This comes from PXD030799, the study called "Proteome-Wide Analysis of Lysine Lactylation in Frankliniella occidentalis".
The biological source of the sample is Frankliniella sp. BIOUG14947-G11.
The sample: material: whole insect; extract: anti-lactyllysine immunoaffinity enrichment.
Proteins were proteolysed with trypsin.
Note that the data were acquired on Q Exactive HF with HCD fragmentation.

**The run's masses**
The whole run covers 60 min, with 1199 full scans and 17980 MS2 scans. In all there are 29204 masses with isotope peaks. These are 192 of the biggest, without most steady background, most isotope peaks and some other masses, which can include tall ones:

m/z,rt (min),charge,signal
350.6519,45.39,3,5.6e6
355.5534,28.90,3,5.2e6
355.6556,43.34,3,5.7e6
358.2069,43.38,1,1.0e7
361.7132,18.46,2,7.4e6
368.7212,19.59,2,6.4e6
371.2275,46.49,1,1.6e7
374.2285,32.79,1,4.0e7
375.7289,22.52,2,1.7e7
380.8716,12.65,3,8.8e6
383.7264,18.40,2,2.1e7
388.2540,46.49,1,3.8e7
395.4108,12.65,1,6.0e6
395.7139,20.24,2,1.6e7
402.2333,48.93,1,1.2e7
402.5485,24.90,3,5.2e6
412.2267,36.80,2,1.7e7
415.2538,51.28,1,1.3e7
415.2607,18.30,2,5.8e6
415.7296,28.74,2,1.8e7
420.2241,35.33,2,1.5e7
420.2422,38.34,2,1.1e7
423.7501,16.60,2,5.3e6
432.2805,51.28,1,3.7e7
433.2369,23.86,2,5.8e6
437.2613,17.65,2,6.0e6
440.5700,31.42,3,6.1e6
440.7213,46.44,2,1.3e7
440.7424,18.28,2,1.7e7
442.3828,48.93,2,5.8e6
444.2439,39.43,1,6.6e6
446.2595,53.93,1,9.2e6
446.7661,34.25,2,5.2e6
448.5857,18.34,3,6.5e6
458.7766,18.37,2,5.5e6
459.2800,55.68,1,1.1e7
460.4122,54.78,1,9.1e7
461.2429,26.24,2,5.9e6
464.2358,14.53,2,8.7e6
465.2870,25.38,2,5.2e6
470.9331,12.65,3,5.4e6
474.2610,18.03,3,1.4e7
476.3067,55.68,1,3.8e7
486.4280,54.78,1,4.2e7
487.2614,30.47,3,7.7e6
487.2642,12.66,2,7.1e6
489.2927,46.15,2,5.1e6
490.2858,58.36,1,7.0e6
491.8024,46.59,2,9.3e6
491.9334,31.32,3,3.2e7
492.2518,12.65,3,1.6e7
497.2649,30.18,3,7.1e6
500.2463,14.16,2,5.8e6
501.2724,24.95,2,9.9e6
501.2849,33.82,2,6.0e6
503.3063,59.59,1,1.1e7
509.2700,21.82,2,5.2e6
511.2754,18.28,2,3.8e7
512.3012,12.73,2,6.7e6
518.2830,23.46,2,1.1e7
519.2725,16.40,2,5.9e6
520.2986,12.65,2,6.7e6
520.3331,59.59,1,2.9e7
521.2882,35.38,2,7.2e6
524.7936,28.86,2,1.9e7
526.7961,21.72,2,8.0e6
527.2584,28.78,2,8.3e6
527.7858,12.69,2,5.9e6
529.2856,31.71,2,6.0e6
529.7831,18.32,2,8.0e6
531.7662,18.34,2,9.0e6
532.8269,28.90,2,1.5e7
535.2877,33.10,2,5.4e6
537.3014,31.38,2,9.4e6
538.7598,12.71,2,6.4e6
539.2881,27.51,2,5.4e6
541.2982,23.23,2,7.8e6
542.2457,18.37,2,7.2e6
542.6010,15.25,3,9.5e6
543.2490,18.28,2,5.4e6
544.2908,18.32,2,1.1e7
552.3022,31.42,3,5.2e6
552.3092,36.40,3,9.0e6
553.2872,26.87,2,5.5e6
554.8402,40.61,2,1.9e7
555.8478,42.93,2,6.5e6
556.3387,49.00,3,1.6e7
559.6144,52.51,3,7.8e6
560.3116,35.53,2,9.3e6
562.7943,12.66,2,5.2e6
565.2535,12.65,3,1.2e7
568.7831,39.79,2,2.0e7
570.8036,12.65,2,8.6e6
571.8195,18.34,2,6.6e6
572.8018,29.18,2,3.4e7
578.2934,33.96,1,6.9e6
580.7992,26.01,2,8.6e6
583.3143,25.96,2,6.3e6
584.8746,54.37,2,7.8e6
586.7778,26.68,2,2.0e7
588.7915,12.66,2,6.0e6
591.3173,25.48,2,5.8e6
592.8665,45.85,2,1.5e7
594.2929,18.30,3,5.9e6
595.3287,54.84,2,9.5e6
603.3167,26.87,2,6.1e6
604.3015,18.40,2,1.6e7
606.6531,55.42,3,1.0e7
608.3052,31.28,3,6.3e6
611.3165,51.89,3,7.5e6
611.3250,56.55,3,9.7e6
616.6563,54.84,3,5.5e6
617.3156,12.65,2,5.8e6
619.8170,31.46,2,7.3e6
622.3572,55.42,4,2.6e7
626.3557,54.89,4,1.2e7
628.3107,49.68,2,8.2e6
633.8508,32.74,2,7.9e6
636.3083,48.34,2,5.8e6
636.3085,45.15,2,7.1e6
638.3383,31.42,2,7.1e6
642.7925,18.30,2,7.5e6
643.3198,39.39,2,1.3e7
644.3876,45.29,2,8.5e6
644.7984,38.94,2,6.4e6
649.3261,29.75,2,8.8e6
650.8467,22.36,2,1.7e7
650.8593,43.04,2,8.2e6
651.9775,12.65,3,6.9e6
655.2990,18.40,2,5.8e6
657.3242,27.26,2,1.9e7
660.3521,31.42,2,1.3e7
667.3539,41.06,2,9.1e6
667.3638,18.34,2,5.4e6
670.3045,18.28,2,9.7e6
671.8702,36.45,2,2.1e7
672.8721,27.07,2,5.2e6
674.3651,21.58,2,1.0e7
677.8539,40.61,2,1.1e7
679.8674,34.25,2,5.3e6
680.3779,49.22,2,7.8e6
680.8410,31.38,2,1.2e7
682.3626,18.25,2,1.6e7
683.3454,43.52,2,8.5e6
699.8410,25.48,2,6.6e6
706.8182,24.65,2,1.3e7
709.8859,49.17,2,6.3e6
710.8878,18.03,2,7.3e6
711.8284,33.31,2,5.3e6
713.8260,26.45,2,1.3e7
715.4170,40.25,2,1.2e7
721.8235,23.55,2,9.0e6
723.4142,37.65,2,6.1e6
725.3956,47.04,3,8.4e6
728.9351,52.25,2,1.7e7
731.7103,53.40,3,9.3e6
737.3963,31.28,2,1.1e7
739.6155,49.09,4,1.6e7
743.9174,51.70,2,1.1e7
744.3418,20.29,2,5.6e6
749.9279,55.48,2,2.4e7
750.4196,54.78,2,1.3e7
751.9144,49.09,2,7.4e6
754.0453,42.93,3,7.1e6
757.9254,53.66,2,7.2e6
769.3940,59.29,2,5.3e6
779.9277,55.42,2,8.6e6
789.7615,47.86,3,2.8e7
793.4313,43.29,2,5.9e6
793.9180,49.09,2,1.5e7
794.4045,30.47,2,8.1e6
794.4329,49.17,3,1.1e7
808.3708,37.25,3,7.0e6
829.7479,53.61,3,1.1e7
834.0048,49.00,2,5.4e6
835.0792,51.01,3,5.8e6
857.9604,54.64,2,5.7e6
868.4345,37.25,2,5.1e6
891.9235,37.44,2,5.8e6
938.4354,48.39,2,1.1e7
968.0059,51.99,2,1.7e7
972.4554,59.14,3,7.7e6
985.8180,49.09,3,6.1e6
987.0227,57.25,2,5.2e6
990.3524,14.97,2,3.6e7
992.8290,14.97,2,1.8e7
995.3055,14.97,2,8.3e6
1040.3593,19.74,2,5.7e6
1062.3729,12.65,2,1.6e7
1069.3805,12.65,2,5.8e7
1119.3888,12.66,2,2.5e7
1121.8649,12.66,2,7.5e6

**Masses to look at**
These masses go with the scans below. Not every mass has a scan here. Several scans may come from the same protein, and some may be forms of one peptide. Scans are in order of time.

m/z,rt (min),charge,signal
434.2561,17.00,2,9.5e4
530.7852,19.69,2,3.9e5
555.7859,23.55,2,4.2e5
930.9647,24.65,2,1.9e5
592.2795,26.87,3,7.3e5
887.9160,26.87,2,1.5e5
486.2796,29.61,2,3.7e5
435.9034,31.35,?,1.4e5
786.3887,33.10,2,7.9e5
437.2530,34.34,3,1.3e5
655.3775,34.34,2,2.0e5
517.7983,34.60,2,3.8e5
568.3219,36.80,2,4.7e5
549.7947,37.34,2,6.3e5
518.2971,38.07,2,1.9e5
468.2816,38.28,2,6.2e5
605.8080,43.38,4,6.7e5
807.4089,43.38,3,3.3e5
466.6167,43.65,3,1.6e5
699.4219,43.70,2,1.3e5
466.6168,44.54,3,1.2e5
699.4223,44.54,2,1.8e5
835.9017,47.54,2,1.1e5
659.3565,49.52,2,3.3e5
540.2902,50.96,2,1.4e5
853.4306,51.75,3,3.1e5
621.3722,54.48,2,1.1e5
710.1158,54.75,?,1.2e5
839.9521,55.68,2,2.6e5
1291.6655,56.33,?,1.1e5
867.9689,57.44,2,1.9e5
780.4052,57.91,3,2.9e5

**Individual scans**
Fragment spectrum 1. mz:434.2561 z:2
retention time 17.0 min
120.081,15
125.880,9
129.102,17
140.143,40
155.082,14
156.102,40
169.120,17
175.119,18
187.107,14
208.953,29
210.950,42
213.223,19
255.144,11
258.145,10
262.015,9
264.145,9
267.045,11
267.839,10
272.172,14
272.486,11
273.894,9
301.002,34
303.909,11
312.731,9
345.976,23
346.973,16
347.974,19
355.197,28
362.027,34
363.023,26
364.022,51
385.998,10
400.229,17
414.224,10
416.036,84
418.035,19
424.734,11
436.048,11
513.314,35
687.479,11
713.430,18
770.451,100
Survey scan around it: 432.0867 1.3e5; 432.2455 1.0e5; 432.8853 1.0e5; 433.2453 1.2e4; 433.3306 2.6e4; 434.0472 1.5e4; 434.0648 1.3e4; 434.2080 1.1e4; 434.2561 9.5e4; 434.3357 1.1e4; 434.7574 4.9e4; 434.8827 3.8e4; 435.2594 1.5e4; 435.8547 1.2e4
Peptide matches: {"PGK[Lactyl]IQPR": 0.90}
Protein: NADH dehydrogenase [ubiquinone] 1 alpha subcomplex subunit 7 (LOC113208296, A0A6J1SJ98, Frankliniella occidentalis)
Assignments:
  155.082 b2
  175.119 y1
  255.144 y2-NH3
  272.172 y2
  355.197 b3
  400.229 y3
  513.314 y4
  713.430 y5
  770.451 y6

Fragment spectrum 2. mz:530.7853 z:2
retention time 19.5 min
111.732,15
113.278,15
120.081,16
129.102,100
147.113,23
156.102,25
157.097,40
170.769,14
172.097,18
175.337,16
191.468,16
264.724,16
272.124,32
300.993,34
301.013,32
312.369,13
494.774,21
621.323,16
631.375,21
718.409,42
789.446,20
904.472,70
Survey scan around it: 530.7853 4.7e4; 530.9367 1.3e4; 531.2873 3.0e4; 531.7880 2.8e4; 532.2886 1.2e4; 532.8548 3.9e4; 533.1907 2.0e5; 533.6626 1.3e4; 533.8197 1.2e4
Peptide matches: {"GVDASGNK[Lactyl]IK": 0.85}
Protein: Phosphoglycerate kinase (LOC113211422, A0A6J1T4L8, Frankliniella occidentalis)
Assignments:
  129.102 a2
  147.113 y1
  157.097 b2
  272.124 b3
  631.375 y5
  718.409 y6
  789.446 y7
  904.472 y8

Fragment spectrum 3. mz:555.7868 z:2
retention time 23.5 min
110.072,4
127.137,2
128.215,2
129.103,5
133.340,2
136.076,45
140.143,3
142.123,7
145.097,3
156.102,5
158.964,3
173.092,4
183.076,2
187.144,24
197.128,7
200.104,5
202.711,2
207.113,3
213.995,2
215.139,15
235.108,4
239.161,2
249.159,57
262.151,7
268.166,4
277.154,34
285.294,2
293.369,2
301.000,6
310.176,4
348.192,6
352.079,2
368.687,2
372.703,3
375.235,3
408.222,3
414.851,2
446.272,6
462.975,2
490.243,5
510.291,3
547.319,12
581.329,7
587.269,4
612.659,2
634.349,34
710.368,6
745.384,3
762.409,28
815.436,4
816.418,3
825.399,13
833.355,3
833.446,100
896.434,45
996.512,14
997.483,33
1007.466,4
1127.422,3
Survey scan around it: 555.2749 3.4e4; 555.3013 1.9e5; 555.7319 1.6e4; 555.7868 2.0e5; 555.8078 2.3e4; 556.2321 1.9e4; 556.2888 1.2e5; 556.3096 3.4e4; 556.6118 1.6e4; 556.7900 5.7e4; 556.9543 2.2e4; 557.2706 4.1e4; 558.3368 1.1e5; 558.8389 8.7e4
Peptide matches: {"ITADEAK[Lactyl]YK": 0.90}
Protein: 40S ribosomal protein S4 (LOC113202218, A0A6J1RUU1, Frankliniella occidentalis)
Assignments:
  129.103 y1-H2O
  136.076 imm Y
  187.144 a2
  197.128 b2-H2O
  215.139 b2
  268.166 b3-H2O
  310.176 y2
  490.243 y8-H2O++
  510.291 y3
  581.329 y4
  710.368 y5
  825.399 y6
  896.434 y7
  997.483 y8

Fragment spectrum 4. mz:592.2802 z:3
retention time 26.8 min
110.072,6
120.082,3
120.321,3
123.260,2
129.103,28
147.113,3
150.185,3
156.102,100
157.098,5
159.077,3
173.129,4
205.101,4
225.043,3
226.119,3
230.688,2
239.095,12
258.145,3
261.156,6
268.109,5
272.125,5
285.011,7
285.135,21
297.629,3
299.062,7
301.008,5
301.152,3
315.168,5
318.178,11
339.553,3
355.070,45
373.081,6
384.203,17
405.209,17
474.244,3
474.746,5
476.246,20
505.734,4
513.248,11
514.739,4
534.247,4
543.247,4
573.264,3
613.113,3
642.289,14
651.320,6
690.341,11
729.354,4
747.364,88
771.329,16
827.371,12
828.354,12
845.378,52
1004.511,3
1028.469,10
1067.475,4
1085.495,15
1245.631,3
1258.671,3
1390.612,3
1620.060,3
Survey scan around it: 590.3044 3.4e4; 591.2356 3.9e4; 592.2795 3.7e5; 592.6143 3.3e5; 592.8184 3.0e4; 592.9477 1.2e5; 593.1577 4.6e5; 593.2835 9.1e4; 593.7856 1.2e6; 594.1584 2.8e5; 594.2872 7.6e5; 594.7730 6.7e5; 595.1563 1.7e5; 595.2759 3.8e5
Peptide matches: {"FHVEEEGK[Lactyl]GVDASGNK": 0.90}
Protein: Phosphoglycerate kinase (LOC113211422, A0A6J1T4L8, Frankliniella occidentalis)
Assignments:
  110.072 imm H
  120.082 imm F
  129.103 y1-H2O
  147.113 y1
  157.098 int. GV
  159.077 int. AS
  258.145 int. GK[Lactyl]
  261.156 y2
  272.125 int. GVD
  285.135 b2
  301.152 y3-NH3
  315.168 int. GK[Lactyl]G
  318.178 y3
  384.203 b3
  405.209 y4
  474.244 y9++
  476.246 y5
  505.734 b8-H2O++
  513.248 b4
  514.739 b8++
  534.247 b9-H2O++
  543.247 b9++
  573.264 y6-H2O
  642.289 b5
  690.341 y7
  729.354 y8-H2O
  747.364 y8
  771.329 b6
  828.354 b7
  1004.511 y10
  1028.469 b8
  1067.475 b9-H2O
  1085.495 b9

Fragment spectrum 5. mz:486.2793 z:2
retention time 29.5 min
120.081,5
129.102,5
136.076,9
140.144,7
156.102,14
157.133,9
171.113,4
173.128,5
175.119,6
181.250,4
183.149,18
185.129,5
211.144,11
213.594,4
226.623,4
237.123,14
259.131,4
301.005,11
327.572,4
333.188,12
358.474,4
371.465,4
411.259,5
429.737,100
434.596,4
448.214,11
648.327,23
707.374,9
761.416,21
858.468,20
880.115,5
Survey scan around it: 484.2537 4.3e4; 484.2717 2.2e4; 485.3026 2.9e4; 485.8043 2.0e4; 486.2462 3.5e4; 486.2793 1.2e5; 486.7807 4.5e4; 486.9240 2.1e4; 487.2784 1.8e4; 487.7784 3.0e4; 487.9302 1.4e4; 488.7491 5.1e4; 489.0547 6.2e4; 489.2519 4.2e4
Peptide matches: {"IPLK[Lactyl]DGTR": 0.90}
Protein: Myosin light chain alkali (LOC113218128, A0A6J1TKV3, Frankliniella occidentalis)
Assignments:
  175.119 y1
  183.149 a2
  211.144 b2
  333.188 y3
  411.259 int. PLK[Lactyl]
  429.737 y7++
  448.214 y4
  648.327 y5
  761.416 y6
  858.468 y7

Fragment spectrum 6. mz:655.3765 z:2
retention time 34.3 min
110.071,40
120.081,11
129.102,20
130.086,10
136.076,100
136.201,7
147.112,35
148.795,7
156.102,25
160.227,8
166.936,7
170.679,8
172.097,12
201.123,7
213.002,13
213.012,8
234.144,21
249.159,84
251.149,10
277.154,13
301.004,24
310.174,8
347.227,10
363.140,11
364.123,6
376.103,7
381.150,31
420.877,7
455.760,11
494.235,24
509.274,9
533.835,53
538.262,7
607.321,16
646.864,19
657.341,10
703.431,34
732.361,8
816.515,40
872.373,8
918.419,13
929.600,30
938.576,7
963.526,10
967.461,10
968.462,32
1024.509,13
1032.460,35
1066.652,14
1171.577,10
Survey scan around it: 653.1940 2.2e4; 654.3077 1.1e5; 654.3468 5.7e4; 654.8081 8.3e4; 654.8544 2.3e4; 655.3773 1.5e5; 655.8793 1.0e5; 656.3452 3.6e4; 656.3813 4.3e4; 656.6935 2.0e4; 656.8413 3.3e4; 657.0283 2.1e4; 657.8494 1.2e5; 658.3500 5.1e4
Peptide matches: {"NEHLIGK[Lactyl]VLSK": 0.85}
Protein: Aldo-keto reductase family 1 member B7-like (LOC113204530, A0A6J1S8F7, Frankliniella occidentalis)
Assignments:
  110.071 imm H
  129.102 y1-H2O
  130.086 y1-NH3
  147.112 y1
  201.123 int. LS
  234.144 y2
  251.149 int. HL
  347.227 y3
  363.140 b3-H2O
  364.123 b3-NH3
  381.150 b3
  494.235 b4
  533.835 y9++
  607.321 b5
  646.864 precursor-NH3++
  703.431 y6
  816.515 y7
  929.600 y8
  963.526 b8
  1066.652 y9

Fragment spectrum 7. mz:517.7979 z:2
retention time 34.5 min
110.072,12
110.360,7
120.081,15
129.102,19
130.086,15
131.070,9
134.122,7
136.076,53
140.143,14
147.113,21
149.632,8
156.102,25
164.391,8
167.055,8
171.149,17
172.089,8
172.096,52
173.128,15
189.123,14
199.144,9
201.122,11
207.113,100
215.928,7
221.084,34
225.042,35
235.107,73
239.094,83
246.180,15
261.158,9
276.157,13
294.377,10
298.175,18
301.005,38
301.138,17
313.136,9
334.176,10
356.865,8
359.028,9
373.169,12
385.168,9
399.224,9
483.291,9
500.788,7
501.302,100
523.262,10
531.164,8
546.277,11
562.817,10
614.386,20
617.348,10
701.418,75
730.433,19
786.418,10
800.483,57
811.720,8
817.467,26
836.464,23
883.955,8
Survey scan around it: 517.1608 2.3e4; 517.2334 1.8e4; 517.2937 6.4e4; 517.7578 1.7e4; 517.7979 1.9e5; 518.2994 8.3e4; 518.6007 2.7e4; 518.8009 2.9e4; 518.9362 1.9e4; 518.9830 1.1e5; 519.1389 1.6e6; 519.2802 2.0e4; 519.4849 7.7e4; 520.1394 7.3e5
Peptide matches: {"AYVSLPK[Lactyl]GK": 0.80}
Protein: 40S ribosomal protein S4 (LOC113202218, A0A6J1RUU1, Frankliniella occidentalis), if the peptide is right
Assignments:
  129.102 y1-H2O
  130.086 y1-NH3
  136.076 imm Y
  147.113 y1
  173.128 int. SL-CO
  201.122 int. SL
  207.113 a2
  235.107 b2
  298.175 int. PK[Lactyl]
  334.176 b3
  483.291 y4-H2O
  501.302 y4
  614.386 y5
  701.418 y6
  800.483 y7

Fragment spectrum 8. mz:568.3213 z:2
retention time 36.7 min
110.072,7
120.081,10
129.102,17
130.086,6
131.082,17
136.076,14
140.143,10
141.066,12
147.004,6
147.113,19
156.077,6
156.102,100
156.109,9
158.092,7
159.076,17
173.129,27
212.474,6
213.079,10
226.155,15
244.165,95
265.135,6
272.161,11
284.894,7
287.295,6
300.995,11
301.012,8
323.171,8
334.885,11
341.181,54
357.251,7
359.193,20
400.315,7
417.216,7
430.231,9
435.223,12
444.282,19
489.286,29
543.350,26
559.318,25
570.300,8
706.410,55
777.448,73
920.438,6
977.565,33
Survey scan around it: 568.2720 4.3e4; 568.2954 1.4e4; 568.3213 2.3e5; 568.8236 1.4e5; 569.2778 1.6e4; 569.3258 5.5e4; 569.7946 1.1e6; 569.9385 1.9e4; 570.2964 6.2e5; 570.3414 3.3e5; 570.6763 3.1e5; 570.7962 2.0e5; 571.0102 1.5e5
Peptide matches: {"GTK[Lactyl]AYVSLPK": 0.90}
Protein: 40S ribosomal protein S4 (LOC113202218, A0A6J1RUU1, Frankliniella occidentalis)
Assignments:
  129.102 y1-H2O
  130.086 y1-NH3
  131.082 a2
  136.076 imm Y
  141.066 b2-H2O
  147.113 y1
  159.076 b2
  226.155 y2-H2O
  244.165 y2
  272.161 int. K[Lactyl]A
  341.181 b3-H2O
  357.251 y3
  359.193 b3
  430.231 b4
  435.223 int. K[Lactyl]AY
  444.282 y4
  489.286 y8++
  543.350 y5
  559.318 precursor-H2O++
  706.410 y6
  777.448 y7
  977.565 y8

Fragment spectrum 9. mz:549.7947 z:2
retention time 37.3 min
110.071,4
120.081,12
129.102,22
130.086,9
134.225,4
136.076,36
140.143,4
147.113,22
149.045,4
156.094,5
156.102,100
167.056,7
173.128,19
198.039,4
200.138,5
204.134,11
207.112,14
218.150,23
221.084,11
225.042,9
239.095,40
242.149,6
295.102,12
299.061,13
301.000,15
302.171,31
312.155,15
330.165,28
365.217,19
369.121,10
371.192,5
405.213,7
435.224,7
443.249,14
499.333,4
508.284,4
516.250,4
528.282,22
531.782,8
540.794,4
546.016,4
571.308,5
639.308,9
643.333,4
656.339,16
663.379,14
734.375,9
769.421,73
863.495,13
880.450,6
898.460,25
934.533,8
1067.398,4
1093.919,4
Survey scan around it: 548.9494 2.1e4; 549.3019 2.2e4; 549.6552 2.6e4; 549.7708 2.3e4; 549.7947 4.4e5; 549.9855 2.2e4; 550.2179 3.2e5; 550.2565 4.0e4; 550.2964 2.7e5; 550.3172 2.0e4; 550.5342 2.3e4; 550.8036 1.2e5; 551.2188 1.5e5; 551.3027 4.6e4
Peptide matches: {"K[Lactyl]ELQYFAK": 0.90}
Protein: Phosphoglycerate kinase (LOC113211422, A0A6J1T4L8, Frankliniella occidentalis)
Assignments:
  120.081 imm F
  129.102 y1-H2O
  130.086 y1-NH3
  136.076 imm Y
  147.113 y1
  173.128 a1
  200.138 y2-H2O
  218.150 y2
  242.149 int. LQ
  302.171 a2
  312.155 b2-H2O
  330.165 b2
  365.217 y3
  371.192 int. ELQ
  405.213 int. LQY
  443.249 b3
  528.282 y4
  540.794 precursor-H2O++
  571.308 b4
  639.308 y5-NH3
  656.339 y5
  734.375 b5
  769.421 y6
  880.450 y7-H2O
  898.460 y7

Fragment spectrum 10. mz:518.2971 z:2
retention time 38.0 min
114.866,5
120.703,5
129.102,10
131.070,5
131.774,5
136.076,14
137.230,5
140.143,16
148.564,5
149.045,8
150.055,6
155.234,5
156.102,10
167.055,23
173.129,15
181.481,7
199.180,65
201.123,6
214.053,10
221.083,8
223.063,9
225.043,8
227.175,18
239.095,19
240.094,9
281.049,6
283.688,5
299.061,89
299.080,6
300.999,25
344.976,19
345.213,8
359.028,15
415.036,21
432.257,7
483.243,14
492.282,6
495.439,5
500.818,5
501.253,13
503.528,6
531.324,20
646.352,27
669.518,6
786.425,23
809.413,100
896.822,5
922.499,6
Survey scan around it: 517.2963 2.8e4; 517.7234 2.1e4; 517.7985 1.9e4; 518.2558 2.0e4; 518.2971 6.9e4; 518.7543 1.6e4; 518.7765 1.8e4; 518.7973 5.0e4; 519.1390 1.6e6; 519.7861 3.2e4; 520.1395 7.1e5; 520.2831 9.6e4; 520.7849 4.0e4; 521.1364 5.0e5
Peptide matches: {"LIYDVK[Lactyl]GR": 0.90}
Protein: 40S ribosomal protein S4 (LOC113202218, A0A6J1RUU1, Frankliniella occidentalis)
Assignments:
  136.076 imm Y
  199.180 a2
  227.175 b2
  432.257 y3
  531.324 y4
  646.352 y5
  809.413 y6
  922.499 y7

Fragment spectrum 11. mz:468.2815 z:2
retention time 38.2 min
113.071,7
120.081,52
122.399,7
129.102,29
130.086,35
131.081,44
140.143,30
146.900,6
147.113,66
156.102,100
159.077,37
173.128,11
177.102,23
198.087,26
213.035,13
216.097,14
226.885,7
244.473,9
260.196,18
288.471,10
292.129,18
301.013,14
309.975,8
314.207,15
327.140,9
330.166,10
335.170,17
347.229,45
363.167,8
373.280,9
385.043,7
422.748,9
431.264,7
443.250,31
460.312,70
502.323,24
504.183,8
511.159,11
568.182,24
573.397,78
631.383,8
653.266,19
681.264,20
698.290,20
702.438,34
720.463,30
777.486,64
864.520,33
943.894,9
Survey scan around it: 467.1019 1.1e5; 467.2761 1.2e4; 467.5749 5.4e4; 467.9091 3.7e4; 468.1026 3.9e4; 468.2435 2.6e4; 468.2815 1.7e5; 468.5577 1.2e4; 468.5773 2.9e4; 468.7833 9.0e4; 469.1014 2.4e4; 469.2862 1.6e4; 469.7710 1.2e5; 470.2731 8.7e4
Peptide matches: {"ASGFLLK[Lactyl]K": 0.90}
Protein: Phosphoglycerate kinase (LOC113211422, A0A6J1T4L8, Frankliniella occidentalis)
Assignments:
  120.081 imm F
  129.102 y1-H2O
  130.086 y1-NH3
  131.081 a2
  147.113 y1
  159.077 b2
  198.087 b3-H2O
  216.097 b3
  292.129 int. SGF
  314.207 int. LK[Lactyl]
  335.170 a4
  347.229 y2
  363.167 b4
  431.264 int. GFLL
  460.312 y3
  573.397 y4
  720.463 y5
  777.486 y6
  864.520 y7

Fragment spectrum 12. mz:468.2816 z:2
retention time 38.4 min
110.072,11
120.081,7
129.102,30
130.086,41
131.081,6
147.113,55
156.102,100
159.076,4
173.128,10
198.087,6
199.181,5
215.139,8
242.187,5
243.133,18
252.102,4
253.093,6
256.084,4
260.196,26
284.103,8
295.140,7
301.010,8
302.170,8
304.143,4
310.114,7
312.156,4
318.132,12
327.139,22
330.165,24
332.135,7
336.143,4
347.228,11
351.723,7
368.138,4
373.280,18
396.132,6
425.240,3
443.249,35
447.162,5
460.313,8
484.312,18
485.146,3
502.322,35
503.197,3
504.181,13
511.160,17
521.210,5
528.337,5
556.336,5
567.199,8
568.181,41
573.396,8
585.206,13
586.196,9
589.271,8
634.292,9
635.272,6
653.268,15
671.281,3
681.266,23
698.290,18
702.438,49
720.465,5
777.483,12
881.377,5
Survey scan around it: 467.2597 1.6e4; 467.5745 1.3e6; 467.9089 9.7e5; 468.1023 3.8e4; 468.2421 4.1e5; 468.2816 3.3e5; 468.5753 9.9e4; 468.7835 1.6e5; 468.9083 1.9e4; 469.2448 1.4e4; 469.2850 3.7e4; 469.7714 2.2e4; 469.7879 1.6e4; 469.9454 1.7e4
Same precursor as scan 11 and at about the same time. Shared peaks include that scan's b2, y1, y2, y3, y4, y5 and y6.
Peptide matches: {"ASGFLLK[Lactyl]K": 0.90}
Protein: Phosphoglycerate kinase (LOC113211422, A0A6J1T4L8, Frankliniella occidentalis)
Assignments:
  120.081 imm F
  129.102 y1-H2O
  130.086 y1-NH3
  131.081 a2
  147.113 y1
  159.076 b2
  198.087 b3-H2O
  347.228 y2
  460.313 y3
  573.396 y4
  720.465 y5
  777.483 y6

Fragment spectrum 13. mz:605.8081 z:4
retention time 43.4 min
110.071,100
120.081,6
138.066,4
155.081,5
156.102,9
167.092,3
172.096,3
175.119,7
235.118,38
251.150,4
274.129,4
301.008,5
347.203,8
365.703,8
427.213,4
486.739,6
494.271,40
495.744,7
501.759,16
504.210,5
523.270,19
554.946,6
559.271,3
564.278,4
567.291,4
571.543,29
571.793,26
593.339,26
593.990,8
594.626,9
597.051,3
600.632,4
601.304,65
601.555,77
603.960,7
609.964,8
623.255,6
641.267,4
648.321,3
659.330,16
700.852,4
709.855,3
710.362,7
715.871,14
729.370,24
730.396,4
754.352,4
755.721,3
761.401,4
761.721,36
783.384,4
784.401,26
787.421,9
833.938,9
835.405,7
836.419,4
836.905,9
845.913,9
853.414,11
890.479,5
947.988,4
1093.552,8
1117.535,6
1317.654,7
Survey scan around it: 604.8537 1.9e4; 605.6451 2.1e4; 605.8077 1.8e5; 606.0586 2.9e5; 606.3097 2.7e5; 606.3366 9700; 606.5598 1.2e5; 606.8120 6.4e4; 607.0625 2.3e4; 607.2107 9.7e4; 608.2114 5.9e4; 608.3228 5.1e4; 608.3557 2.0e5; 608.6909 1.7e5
Peptide matches: {"HPGSFDIVHIK[Lactyl]DSQGHVFATR": 0.90}
Protein: 40S ribosomal protein S4 (LOC113202218, A0A6J1RUU1, Frankliniella occidentalis)
Assignments:
  110.071 imm H
  120.081 imm F
  155.081 int. PG
  175.119 y1
  235.118 b2
  251.150 int. HI
  274.129 b3-H2O
  347.203 y3
  365.703 y6++
  427.213 b8++
  486.739 b9-H2O++
  494.271 y4
  495.744 b9++
  501.759 y9++
  504.210 int. PGSFD
  523.270 y13+++
  559.271 y10++
  564.278 b15+++
  571.543 y20++++
  571.793 y20++++ M+1
  593.339 y5
  593.990 y15+++
  601.304 precursor-H2O++++
  601.555 precursor-NH3++++
  609.964 b16+++
  623.255 b6-H2O
  641.267 b6
  659.330 y11++
  700.852 b12-H2O++
  709.855 b12++
  710.362 y18+++
  715.871 y12++
  729.370 y19+++
  730.396 y6
  754.352 b7
  761.721 y20+++
  784.401 y13++
  787.421 y7
  833.938 y14++
  835.405 b8-H2O
  836.905 b15-H2O++
  845.913 b15++
  853.414 b8
  890.479 y15++
  947.988 y16++
  1093.552 y19++
  1117.535 y10
  1317.654 y11

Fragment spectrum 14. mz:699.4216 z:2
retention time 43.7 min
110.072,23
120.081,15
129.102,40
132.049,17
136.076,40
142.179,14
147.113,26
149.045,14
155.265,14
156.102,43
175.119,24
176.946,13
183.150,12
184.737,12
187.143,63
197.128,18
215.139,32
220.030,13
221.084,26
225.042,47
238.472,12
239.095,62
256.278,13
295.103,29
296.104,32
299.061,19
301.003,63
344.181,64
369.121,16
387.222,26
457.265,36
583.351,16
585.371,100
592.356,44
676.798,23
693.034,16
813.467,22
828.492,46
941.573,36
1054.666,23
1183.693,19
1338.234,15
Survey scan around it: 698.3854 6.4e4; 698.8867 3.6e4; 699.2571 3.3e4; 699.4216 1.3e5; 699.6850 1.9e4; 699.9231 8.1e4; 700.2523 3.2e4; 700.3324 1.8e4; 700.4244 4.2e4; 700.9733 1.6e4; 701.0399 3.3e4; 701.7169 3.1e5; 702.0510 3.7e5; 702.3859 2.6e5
Peptide matches: {"TIELLKDPIK[Lactyl]R": 0.90}
Protein: Phosphoglycerate kinase (LOC113211422, A0A6J1T4L8, Frankliniella occidentalis)
Assignments:
  175.119 y1
  187.143 a2
  197.128 b2-H2O
  215.139 b2
  344.181 b3
  457.265 b4
  583.351 y9-H2O++
  585.371 y4
  592.356 y9++
  813.467 b7
  828.492 y6
  941.573 y7
  1054.666 y8
  1183.693 y9

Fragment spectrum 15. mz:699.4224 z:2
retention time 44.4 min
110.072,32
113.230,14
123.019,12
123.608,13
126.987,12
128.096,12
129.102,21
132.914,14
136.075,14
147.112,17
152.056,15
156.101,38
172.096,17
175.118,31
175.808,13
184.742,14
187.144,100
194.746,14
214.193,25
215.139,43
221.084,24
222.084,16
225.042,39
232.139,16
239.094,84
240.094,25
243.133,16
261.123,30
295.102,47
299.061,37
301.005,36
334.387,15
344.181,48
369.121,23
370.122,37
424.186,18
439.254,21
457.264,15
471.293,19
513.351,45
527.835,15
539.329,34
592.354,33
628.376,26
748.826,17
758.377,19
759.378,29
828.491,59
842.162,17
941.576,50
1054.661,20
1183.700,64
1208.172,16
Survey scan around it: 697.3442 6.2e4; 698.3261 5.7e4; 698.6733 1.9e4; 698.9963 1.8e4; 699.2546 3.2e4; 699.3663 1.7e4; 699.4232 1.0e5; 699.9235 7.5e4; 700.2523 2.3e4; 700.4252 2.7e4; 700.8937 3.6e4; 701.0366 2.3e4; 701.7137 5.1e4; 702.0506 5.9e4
The same precursor as scan 14. A modification may sit on another residue here, which would move the fragments between the two sites. The peaks in common include that scan's b3, b4, y1, y6, y7, y8, y9 and y9++.
Peptide matches: {"TIELLK[Lactyl]DPIKR": 0.90}
Protein: Phosphoglycerate kinase (LOC113211422, A0A6J1T4L8, Frankliniella occidentalis)
Assignments:
  175.118 y1
  187.144 a2
  215.139 b2
  344.181 b3
  439.254 b4-H2O
  457.264 b4
  471.293 y7++
  513.351 y4
  527.835 y8++
  592.354 y9++
  628.376 y5
  828.491 y6
  941.576 y7
  1054.661 y8
  1183.700 y9

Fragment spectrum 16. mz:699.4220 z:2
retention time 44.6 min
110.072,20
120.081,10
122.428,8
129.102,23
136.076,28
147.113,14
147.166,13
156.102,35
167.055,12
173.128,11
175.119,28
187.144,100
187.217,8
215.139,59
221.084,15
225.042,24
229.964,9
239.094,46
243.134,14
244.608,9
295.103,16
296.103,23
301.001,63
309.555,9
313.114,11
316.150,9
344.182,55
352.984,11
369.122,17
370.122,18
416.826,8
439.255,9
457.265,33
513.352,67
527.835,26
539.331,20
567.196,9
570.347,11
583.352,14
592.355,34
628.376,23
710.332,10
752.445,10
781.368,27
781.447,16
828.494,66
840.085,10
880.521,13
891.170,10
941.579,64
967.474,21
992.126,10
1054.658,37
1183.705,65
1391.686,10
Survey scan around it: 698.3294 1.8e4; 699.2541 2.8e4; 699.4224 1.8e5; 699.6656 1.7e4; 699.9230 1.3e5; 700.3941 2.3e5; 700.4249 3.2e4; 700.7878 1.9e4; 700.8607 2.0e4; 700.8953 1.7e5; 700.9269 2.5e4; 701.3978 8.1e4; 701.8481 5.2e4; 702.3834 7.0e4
Same precursor as scan 14. A modification may sit on another residue here, which would move the fragments between the two sites. Recurring here: scan 14's b3, b4, y1, y6, y7, y8, y9 and y9++.
Peptide matches: {"TIELLK[Lactyl]DPIKR": 0.90}
Protein: Phosphoglycerate kinase (LOC113211422, A0A6J1T4L8, Frankliniella occidentalis)
Assignments:
  175.119 y1
  187.144 a2
  215.139 b2
  243.134 int. IE
  316.150 int. K[Lactyl]D
  344.182 b3
  439.255 b4-H2O
  457.265 b4
  513.352 y4
  527.835 y8++
  570.347 b5
  583.352 y9-H2O++
  592.355 y9++
  628.376 y5
  828.494 y6
  941.579 y7
  1054.658 y8
  1183.705 y9

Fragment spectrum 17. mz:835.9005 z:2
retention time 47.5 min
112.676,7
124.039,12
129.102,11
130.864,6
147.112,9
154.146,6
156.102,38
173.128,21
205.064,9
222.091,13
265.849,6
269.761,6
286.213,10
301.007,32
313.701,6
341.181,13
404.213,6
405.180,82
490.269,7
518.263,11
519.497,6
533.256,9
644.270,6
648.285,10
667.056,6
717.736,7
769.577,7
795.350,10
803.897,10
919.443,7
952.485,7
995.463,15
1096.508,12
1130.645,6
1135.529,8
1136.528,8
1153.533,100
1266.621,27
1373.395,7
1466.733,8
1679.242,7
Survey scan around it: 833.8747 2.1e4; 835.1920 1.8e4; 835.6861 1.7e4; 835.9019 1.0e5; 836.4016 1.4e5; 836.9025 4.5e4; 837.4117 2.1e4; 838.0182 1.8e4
Peptide matches: {"GM[Oxidation]K[Lactyl]IGTSLFDEEGAK": 0.90}
Protein: Phosphoglycerate kinase (LOC113211422, A0A6J1T4L8, Frankliniella occidentalis)
Assignments:
  129.102 y1-H2O
  147.112 y1
  205.064 b2
  341.181 b3-CH4SO
  404.213 y4
  405.180 b3
  490.269 a4
  518.263 b4
  533.256 y5
  648.285 y6
  795.350 y7
  803.897 precursor-CH4SO++
  995.463 y9
  1096.508 y10
  1135.529 y11-H2O
  1136.528 y11-H2O M+1
  1153.533 y11
  1266.621 y12
  1466.733 y13

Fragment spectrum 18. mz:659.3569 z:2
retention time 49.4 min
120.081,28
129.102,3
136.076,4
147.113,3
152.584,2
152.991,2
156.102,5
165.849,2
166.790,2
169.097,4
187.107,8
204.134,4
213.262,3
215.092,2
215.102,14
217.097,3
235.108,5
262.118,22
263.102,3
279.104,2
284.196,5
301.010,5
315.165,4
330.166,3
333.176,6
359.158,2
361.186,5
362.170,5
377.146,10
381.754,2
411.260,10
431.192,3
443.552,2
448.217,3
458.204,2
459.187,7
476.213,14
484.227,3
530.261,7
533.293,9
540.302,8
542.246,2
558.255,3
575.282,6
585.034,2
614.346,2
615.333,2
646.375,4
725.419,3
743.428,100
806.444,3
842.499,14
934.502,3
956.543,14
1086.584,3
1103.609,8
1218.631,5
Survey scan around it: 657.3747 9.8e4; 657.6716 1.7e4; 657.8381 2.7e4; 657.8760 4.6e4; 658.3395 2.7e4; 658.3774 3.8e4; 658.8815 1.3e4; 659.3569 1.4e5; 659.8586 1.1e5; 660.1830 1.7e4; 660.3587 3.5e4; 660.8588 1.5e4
Peptide matches: {"VDFNVPLK[Lactyl]EGK": 0.90}
Protein: Phosphoglycerate kinase (LOC113211422, A0A6J1T4L8, Frankliniella occidentalis)
Assignments:
  120.081 imm F
  129.102 y1-H2O
  147.113 y1
  187.107 a2
  204.134 y2
  215.102 b2
  235.108 int. DF-CO
  262.118 int. FN
  263.102 int. DF
  315.165 y3-H2O
  330.166 int. K[Lactyl]E
  333.176 y3
  361.186 int. FNV
  362.170 b3
  377.146 int. DFN
  411.260 int. PLK[Lactyl]
  448.217 a4
  458.204 b4-H2O
  459.187 b4-NH3
  476.213 b4
  533.293 y4
  540.302 int. PLK[Lactyl]E
  558.255 b5-NH3
  575.282 b5
  646.375 y5
  725.419 y6-H2O
  743.428 y6
  842.499 y7
  956.543 y8
  1086.584 y9-NH3
  1103.609 y9
  1218.631 y10

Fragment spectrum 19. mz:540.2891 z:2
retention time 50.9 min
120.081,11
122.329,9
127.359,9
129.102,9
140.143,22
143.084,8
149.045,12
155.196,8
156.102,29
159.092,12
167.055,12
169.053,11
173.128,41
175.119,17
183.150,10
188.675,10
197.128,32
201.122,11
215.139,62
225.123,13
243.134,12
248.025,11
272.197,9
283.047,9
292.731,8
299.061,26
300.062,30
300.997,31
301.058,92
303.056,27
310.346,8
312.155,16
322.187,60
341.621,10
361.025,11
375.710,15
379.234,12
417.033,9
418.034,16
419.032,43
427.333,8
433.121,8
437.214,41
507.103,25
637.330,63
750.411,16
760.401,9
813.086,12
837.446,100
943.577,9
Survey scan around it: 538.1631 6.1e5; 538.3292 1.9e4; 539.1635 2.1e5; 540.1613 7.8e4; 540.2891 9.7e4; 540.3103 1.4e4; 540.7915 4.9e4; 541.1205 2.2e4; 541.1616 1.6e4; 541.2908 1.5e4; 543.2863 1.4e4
Peptide matches: {"ELSLK[Lactyl]DFR": 0.90}
Protein: thioredoxin-dependent peroxiredoxin (LOC113210309, A0A9C6U816, Frankliniella occidentalis)
Assignments:
  120.081 imm F
  175.119 y1
  215.139 a2
  225.123 b2-H2O
  243.134 b2
  312.155 b3-H2O
  322.187 y2
  375.710 y5++
  437.214 y3
  637.330 y4
  750.411 y5
  837.446 y6

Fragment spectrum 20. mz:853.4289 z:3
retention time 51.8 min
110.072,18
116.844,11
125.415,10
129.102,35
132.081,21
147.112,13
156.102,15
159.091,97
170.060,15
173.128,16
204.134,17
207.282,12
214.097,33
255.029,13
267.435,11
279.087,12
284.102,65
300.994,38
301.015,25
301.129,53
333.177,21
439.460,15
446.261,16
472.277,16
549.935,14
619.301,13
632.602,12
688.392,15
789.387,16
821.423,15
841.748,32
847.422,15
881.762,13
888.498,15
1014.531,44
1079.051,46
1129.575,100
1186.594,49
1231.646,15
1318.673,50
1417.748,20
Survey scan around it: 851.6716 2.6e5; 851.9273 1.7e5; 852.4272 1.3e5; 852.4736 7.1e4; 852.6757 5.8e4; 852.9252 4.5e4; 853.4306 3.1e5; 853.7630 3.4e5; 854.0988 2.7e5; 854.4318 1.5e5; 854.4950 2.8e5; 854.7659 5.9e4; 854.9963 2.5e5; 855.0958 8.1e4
Peptide matches: {"WNTESK[Lactyl]VSHVSTGGGASLELLEGK": 0.85}
Protein: Phosphoglycerate kinase (LOC113211422, A0A6J1T4L8, Frankliniella occidentalis)
Assignments:
  110.072 imm H
  129.102 y1-H2O
  147.112 y1
  159.091 imm W
  204.134 y2
  284.102 b2-NH3
  301.129 b2
  333.177 y3
  446.261 y4
  688.392 y6
  821.423 y17++
  847.422 precursor-H2O+++
  888.498 y8
  1014.531 y20++
  1079.051 y21++
  1129.575 y22++
  1186.594 y23++
  1231.646 y13
  1318.673 y14
  1417.748 y15

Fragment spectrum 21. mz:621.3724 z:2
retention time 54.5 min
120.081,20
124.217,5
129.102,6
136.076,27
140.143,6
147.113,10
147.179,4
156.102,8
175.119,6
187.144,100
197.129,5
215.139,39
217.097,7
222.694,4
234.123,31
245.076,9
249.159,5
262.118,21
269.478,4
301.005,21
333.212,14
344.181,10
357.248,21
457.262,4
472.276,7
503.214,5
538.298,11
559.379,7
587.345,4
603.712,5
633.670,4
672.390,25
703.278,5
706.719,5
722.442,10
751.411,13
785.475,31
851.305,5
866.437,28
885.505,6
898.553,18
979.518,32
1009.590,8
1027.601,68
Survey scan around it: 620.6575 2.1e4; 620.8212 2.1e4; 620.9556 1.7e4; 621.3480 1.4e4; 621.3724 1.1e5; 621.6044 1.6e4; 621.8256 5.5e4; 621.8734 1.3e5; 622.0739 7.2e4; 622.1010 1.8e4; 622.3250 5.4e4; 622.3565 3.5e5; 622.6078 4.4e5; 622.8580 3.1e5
Relative to scan 14, the neutral mass is about 156.10 Da lighter. Recurring here: scan 14's b2, b3 and b4. Shifted by that mass: scan 14's y6 to 672.390 (y5 here), y7 to 785.475 (y6 here), y8 to 898.553 (y7 here), y9 to 1027.601 (y8 here).
Peptide matches: {"TIELLK[Lactyl]DPIK": 0.90}
Protein: Phosphoglycerate kinase (LOC113211422, A0A6J1T4L8, Frankliniella occidentalis)
Assignments:
  129.102 y1-H2O
  147.113 y1
  187.144 a2
  197.129 b2-H2O
  215.139 b2
  344.181 b3
  357.248 y3
  457.262 b4
  472.276 y4
  672.390 y5
  785.475 y6
  898.553 y7
  1009.590 y8-H2O
  1027.601 y8

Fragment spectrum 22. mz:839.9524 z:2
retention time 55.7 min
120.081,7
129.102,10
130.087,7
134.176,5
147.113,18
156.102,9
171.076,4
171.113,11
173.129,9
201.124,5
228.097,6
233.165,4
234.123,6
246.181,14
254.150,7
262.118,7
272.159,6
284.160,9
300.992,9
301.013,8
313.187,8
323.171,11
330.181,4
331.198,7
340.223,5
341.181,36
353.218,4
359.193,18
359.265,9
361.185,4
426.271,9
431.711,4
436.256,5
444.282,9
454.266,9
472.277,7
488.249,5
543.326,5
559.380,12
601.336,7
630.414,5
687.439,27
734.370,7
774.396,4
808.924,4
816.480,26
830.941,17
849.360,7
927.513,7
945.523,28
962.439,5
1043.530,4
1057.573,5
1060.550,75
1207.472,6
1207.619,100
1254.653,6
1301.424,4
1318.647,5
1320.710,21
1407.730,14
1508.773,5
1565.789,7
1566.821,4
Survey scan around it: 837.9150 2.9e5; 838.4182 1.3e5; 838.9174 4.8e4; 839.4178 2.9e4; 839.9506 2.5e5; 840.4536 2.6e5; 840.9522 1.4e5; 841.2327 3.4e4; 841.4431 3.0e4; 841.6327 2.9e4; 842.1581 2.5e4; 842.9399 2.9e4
Peptide matches: {"IGTSLFDEEGAK[Lactyl]IVK": 0.90}
Protein: Phosphoglycerate kinase (LOC113211422, A0A6J1T4L8, Frankliniella occidentalis)
Assignments:
  120.081 imm F
  129.102 y1-H2O
  130.087 y1-NH3
  147.113 y1
  171.113 b2
  173.129 int. SL-CO
  201.124 int. SL
  246.181 y2
  254.150 b3-H2O
  272.159 b3
  331.198 a4
  341.181 b4-H2O
  359.193 b4
  359.265 y3
  444.282 a5
  454.266 b5-H2O
  472.277 b5
  559.380 y4
  601.336 b6-H2O
  630.414 y5
  687.439 y6
  734.370 b7
  774.396 y14-H2O++
  816.480 y7
  830.941 precursor-H2O++
  927.513 y8-H2O
  945.523 y8
  1043.530 y9-NH3
  1060.550 y9
  1207.619 y10
  1320.710 y11
  1407.730 y12
  1508.773 y13

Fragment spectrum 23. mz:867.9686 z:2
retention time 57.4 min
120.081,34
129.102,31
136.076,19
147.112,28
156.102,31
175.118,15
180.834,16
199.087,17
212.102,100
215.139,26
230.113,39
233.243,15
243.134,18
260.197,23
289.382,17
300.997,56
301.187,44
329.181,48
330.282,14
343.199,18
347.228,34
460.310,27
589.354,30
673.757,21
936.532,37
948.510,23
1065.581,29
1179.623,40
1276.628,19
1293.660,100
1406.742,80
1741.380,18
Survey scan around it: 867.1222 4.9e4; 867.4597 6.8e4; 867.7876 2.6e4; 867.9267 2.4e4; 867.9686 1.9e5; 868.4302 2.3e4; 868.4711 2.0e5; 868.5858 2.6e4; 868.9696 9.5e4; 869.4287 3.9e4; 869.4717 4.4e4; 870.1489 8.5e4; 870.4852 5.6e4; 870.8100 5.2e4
Peptide matches: {"GTAVLNNEFK[Lactyl]ELSLK": 0.90}
Protein: thioredoxin-dependent peroxiredoxin (LOC113210309, A0A9C6U816, Frankliniella occidentalis)
Assignments:
  120.081 imm F
  129.102 y1-H2O
  147.112 y1
  212.102 b3-H2O
  215.139 int. EL-CO
  230.113 b3
  243.134 int. EL
  260.197 y2
  301.187 a4
  329.181 b4
  347.228 y3
  460.310 y4
  589.354 y5
  936.532 y7
  1065.581 y8
  1179.623 y9
  1276.628 y10-NH3
  1293.660 y10
  1406.742 y11

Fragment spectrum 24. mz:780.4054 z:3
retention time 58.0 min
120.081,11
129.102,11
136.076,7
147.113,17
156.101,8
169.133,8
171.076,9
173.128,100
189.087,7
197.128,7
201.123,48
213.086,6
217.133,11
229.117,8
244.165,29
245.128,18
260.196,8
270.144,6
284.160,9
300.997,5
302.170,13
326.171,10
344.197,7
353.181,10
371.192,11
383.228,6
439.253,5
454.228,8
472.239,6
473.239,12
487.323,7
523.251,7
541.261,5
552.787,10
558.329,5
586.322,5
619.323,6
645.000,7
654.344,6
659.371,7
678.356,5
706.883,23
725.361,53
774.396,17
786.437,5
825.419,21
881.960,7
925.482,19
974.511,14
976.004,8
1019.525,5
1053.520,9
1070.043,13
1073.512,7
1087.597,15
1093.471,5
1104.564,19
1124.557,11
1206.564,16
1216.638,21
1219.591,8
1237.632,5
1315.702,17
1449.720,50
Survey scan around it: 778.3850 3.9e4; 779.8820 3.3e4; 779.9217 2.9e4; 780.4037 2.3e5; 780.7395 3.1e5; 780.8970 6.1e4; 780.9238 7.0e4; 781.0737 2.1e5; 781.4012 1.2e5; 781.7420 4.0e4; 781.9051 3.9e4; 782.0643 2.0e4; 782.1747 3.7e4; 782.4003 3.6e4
Peptide matches: {"SITSTSLSLPDLAEDK[Lactyl]DHIPK": 0.85}
Protein: Phosphoenolpyruvate synthase isoform X1 (LOC113212344, A0A9C6X424, Frankliniella occidentalis)
Assignments:
  129.102 y1-H2O
  147.113 y1
  171.076 int. TS-H2O
  173.128 a2
  189.087 int. TS
  201.123 b2
  213.086 int. PD
  229.117 int. DL
  244.165 y2
  284.160 b3-H2O
  302.170 b3
  326.171 int. LPD
  371.192 b4-H2O
  439.253 int. LPDL
  454.228 y7-NH3++
  472.239 b5-H2O
  619.323 y10++
  725.361 y12++
  774.396 precursor-H2O+++
  825.419 y14++
  881.960 y15++
  925.482 y16++
  976.004 y17++
  1019.525 y18++
  1053.520 y8
  1070.043 y19++
  1124.557 y9
  1237.632 y10
  1449.720 y12

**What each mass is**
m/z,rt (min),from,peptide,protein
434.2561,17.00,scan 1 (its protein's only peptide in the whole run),PGK[Lactyl]IQPR,NADH dehydrogenase [ubiquinone] 1 alpha subcomplex subunit 7 (A0A6J1SJ98) (rests on one peptide)
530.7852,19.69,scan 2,GVDASGNK[Lactyl]IK,Phosphoglycerate kinase (A0A6J1T4L8)
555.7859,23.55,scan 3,ITADEAK[Lactyl]YK,40S ribosomal protein S4 (A0A6J1RUU1)
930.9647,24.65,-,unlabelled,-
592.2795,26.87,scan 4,FHVEEEGK[Lactyl]GVDASGNK,Phosphoglycerate kinase (A0A6J1T4L8)
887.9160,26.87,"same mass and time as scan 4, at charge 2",FHVEEEGK[Lactyl]GVDASGNK,Phosphoglycerate kinase (A0A6J1T4L8)
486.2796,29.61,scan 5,IPLK[Lactyl]DGTR,Myosin light chain alkali (A0A6J1TKV3)
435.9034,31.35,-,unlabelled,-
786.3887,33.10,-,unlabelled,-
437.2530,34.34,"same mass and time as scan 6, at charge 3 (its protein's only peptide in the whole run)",NEHLIGK[Lactyl]VLSK,Aldo-keto reductase family 1 member B7-like (A0A6J1S8F7) (rests on one peptide)
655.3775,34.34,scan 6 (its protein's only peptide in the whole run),NEHLIGK[Lactyl]VLSK,Aldo-keto reductase family 1 member B7-like (A0A6J1S8F7) (rests on one peptide)
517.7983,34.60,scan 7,AYVSLPK[Lactyl]GK (uncertain),"40S ribosomal protein S4 (A0A6J1RUU1), if the peptide is right"
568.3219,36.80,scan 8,GTK[Lactyl]AYVSLPK,40S ribosomal protein S4 (A0A6J1RUU1)
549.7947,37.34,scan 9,K[Lactyl]ELQYFAK,Phosphoglycerate kinase (A0A6J1T4L8)
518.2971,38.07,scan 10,LIYDVK[Lactyl]GR,40S ribosomal protein S4 (A0A6J1RUU1)
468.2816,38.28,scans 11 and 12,ASGFLLK[Lactyl]K,Phosphoglycerate kinase (A0A6J1T4L8)
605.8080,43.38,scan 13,HPGSFDIVHIK[Lactyl]DSQGHVFATR,40S ribosomal protein S4 (A0A6J1RUU1)
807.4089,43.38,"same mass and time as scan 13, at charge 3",HPGSFDIVHIK[Lactyl]DSQGHVFATR,40S ribosomal protein S4 (A0A6J1RUU1)
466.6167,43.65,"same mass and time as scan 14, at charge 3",TIELLKDPIK[Lactyl]R,Phosphoglycerate kinase (A0A6J1T4L8)
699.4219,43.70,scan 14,TIELLKDPIK[Lactyl]R,Phosphoglycerate kinase (A0A6J1T4L8)
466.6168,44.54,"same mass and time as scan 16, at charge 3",TIELLK[Lactyl]DPIKR,Phosphoglycerate kinase (A0A6J1T4L8)
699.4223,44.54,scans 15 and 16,TIELLK[Lactyl]DPIKR,Phosphoglycerate kinase (A0A6J1T4L8)
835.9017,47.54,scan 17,GM[Oxidation]K[Lactyl]IGTSLFDEEGAK,Phosphoglycerate kinase (A0A6J1T4L8)
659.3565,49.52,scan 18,VDFNVPLK[Lactyl]EGK,Phosphoglycerate kinase (A0A6J1T4L8)
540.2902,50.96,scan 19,ELSLK[Lactyl]DFR,thioredoxin-dependent peroxiredoxin (A0A9C6U816)
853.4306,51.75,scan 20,WNTESK[Lactyl]VSHVSTGGGASLELLEGK,Phosphoglycerate kinase (A0A6J1T4L8)
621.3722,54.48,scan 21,TIELLK[Lactyl]DPIK,Phosphoglycerate kinase (A0A6J1T4L8)
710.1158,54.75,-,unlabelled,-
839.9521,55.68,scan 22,IGTSLFDEEGAK[Lactyl]IVK,Phosphoglycerate kinase (A0A6J1T4L8)
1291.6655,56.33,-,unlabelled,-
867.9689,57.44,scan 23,GTAVLNNEFK[Lactyl]ELSLK,thioredoxin-dependent peroxiredoxin (A0A9C6U816)
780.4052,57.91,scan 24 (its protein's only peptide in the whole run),SITSTSLSLPDLAEDK[Lactyl]DHIPK,Phosphoenolpyruvate synthase isoform X1 (A0A9C6X424) (rests on one peptide)

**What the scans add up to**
- Scans 2, 4, 9, 11, 12, 14, 15, 16, 17, 18, 20, 21 and 22: 10 peptides of Phosphoglycerate kinase (LOC113211422, A0A6J1T4L8, Frankliniella occidentalis). These scans cover residues 22-32, 122-139, 183-197, 248-265, 318-328 and 381-404 of its 415 residues.
- Scans 3, 8, 10 and 13: 4 peptides of 40S ribosomal protein S4 (LOC113202218, A0A6J1RUU1, Frankliniella occidentalis). These scans cover residues 101-108, 114-122, 201-221 and 231-240 of its 263 residues. Scan 7 may belong here too.
- Scans 19 and 23: 2 peptides of thioredoxin-dependent peroxiredoxin (LOC113210309, A0A9C6U816, Frankliniella occidentalis). These scans cover residues 42-59 of its 224 residues.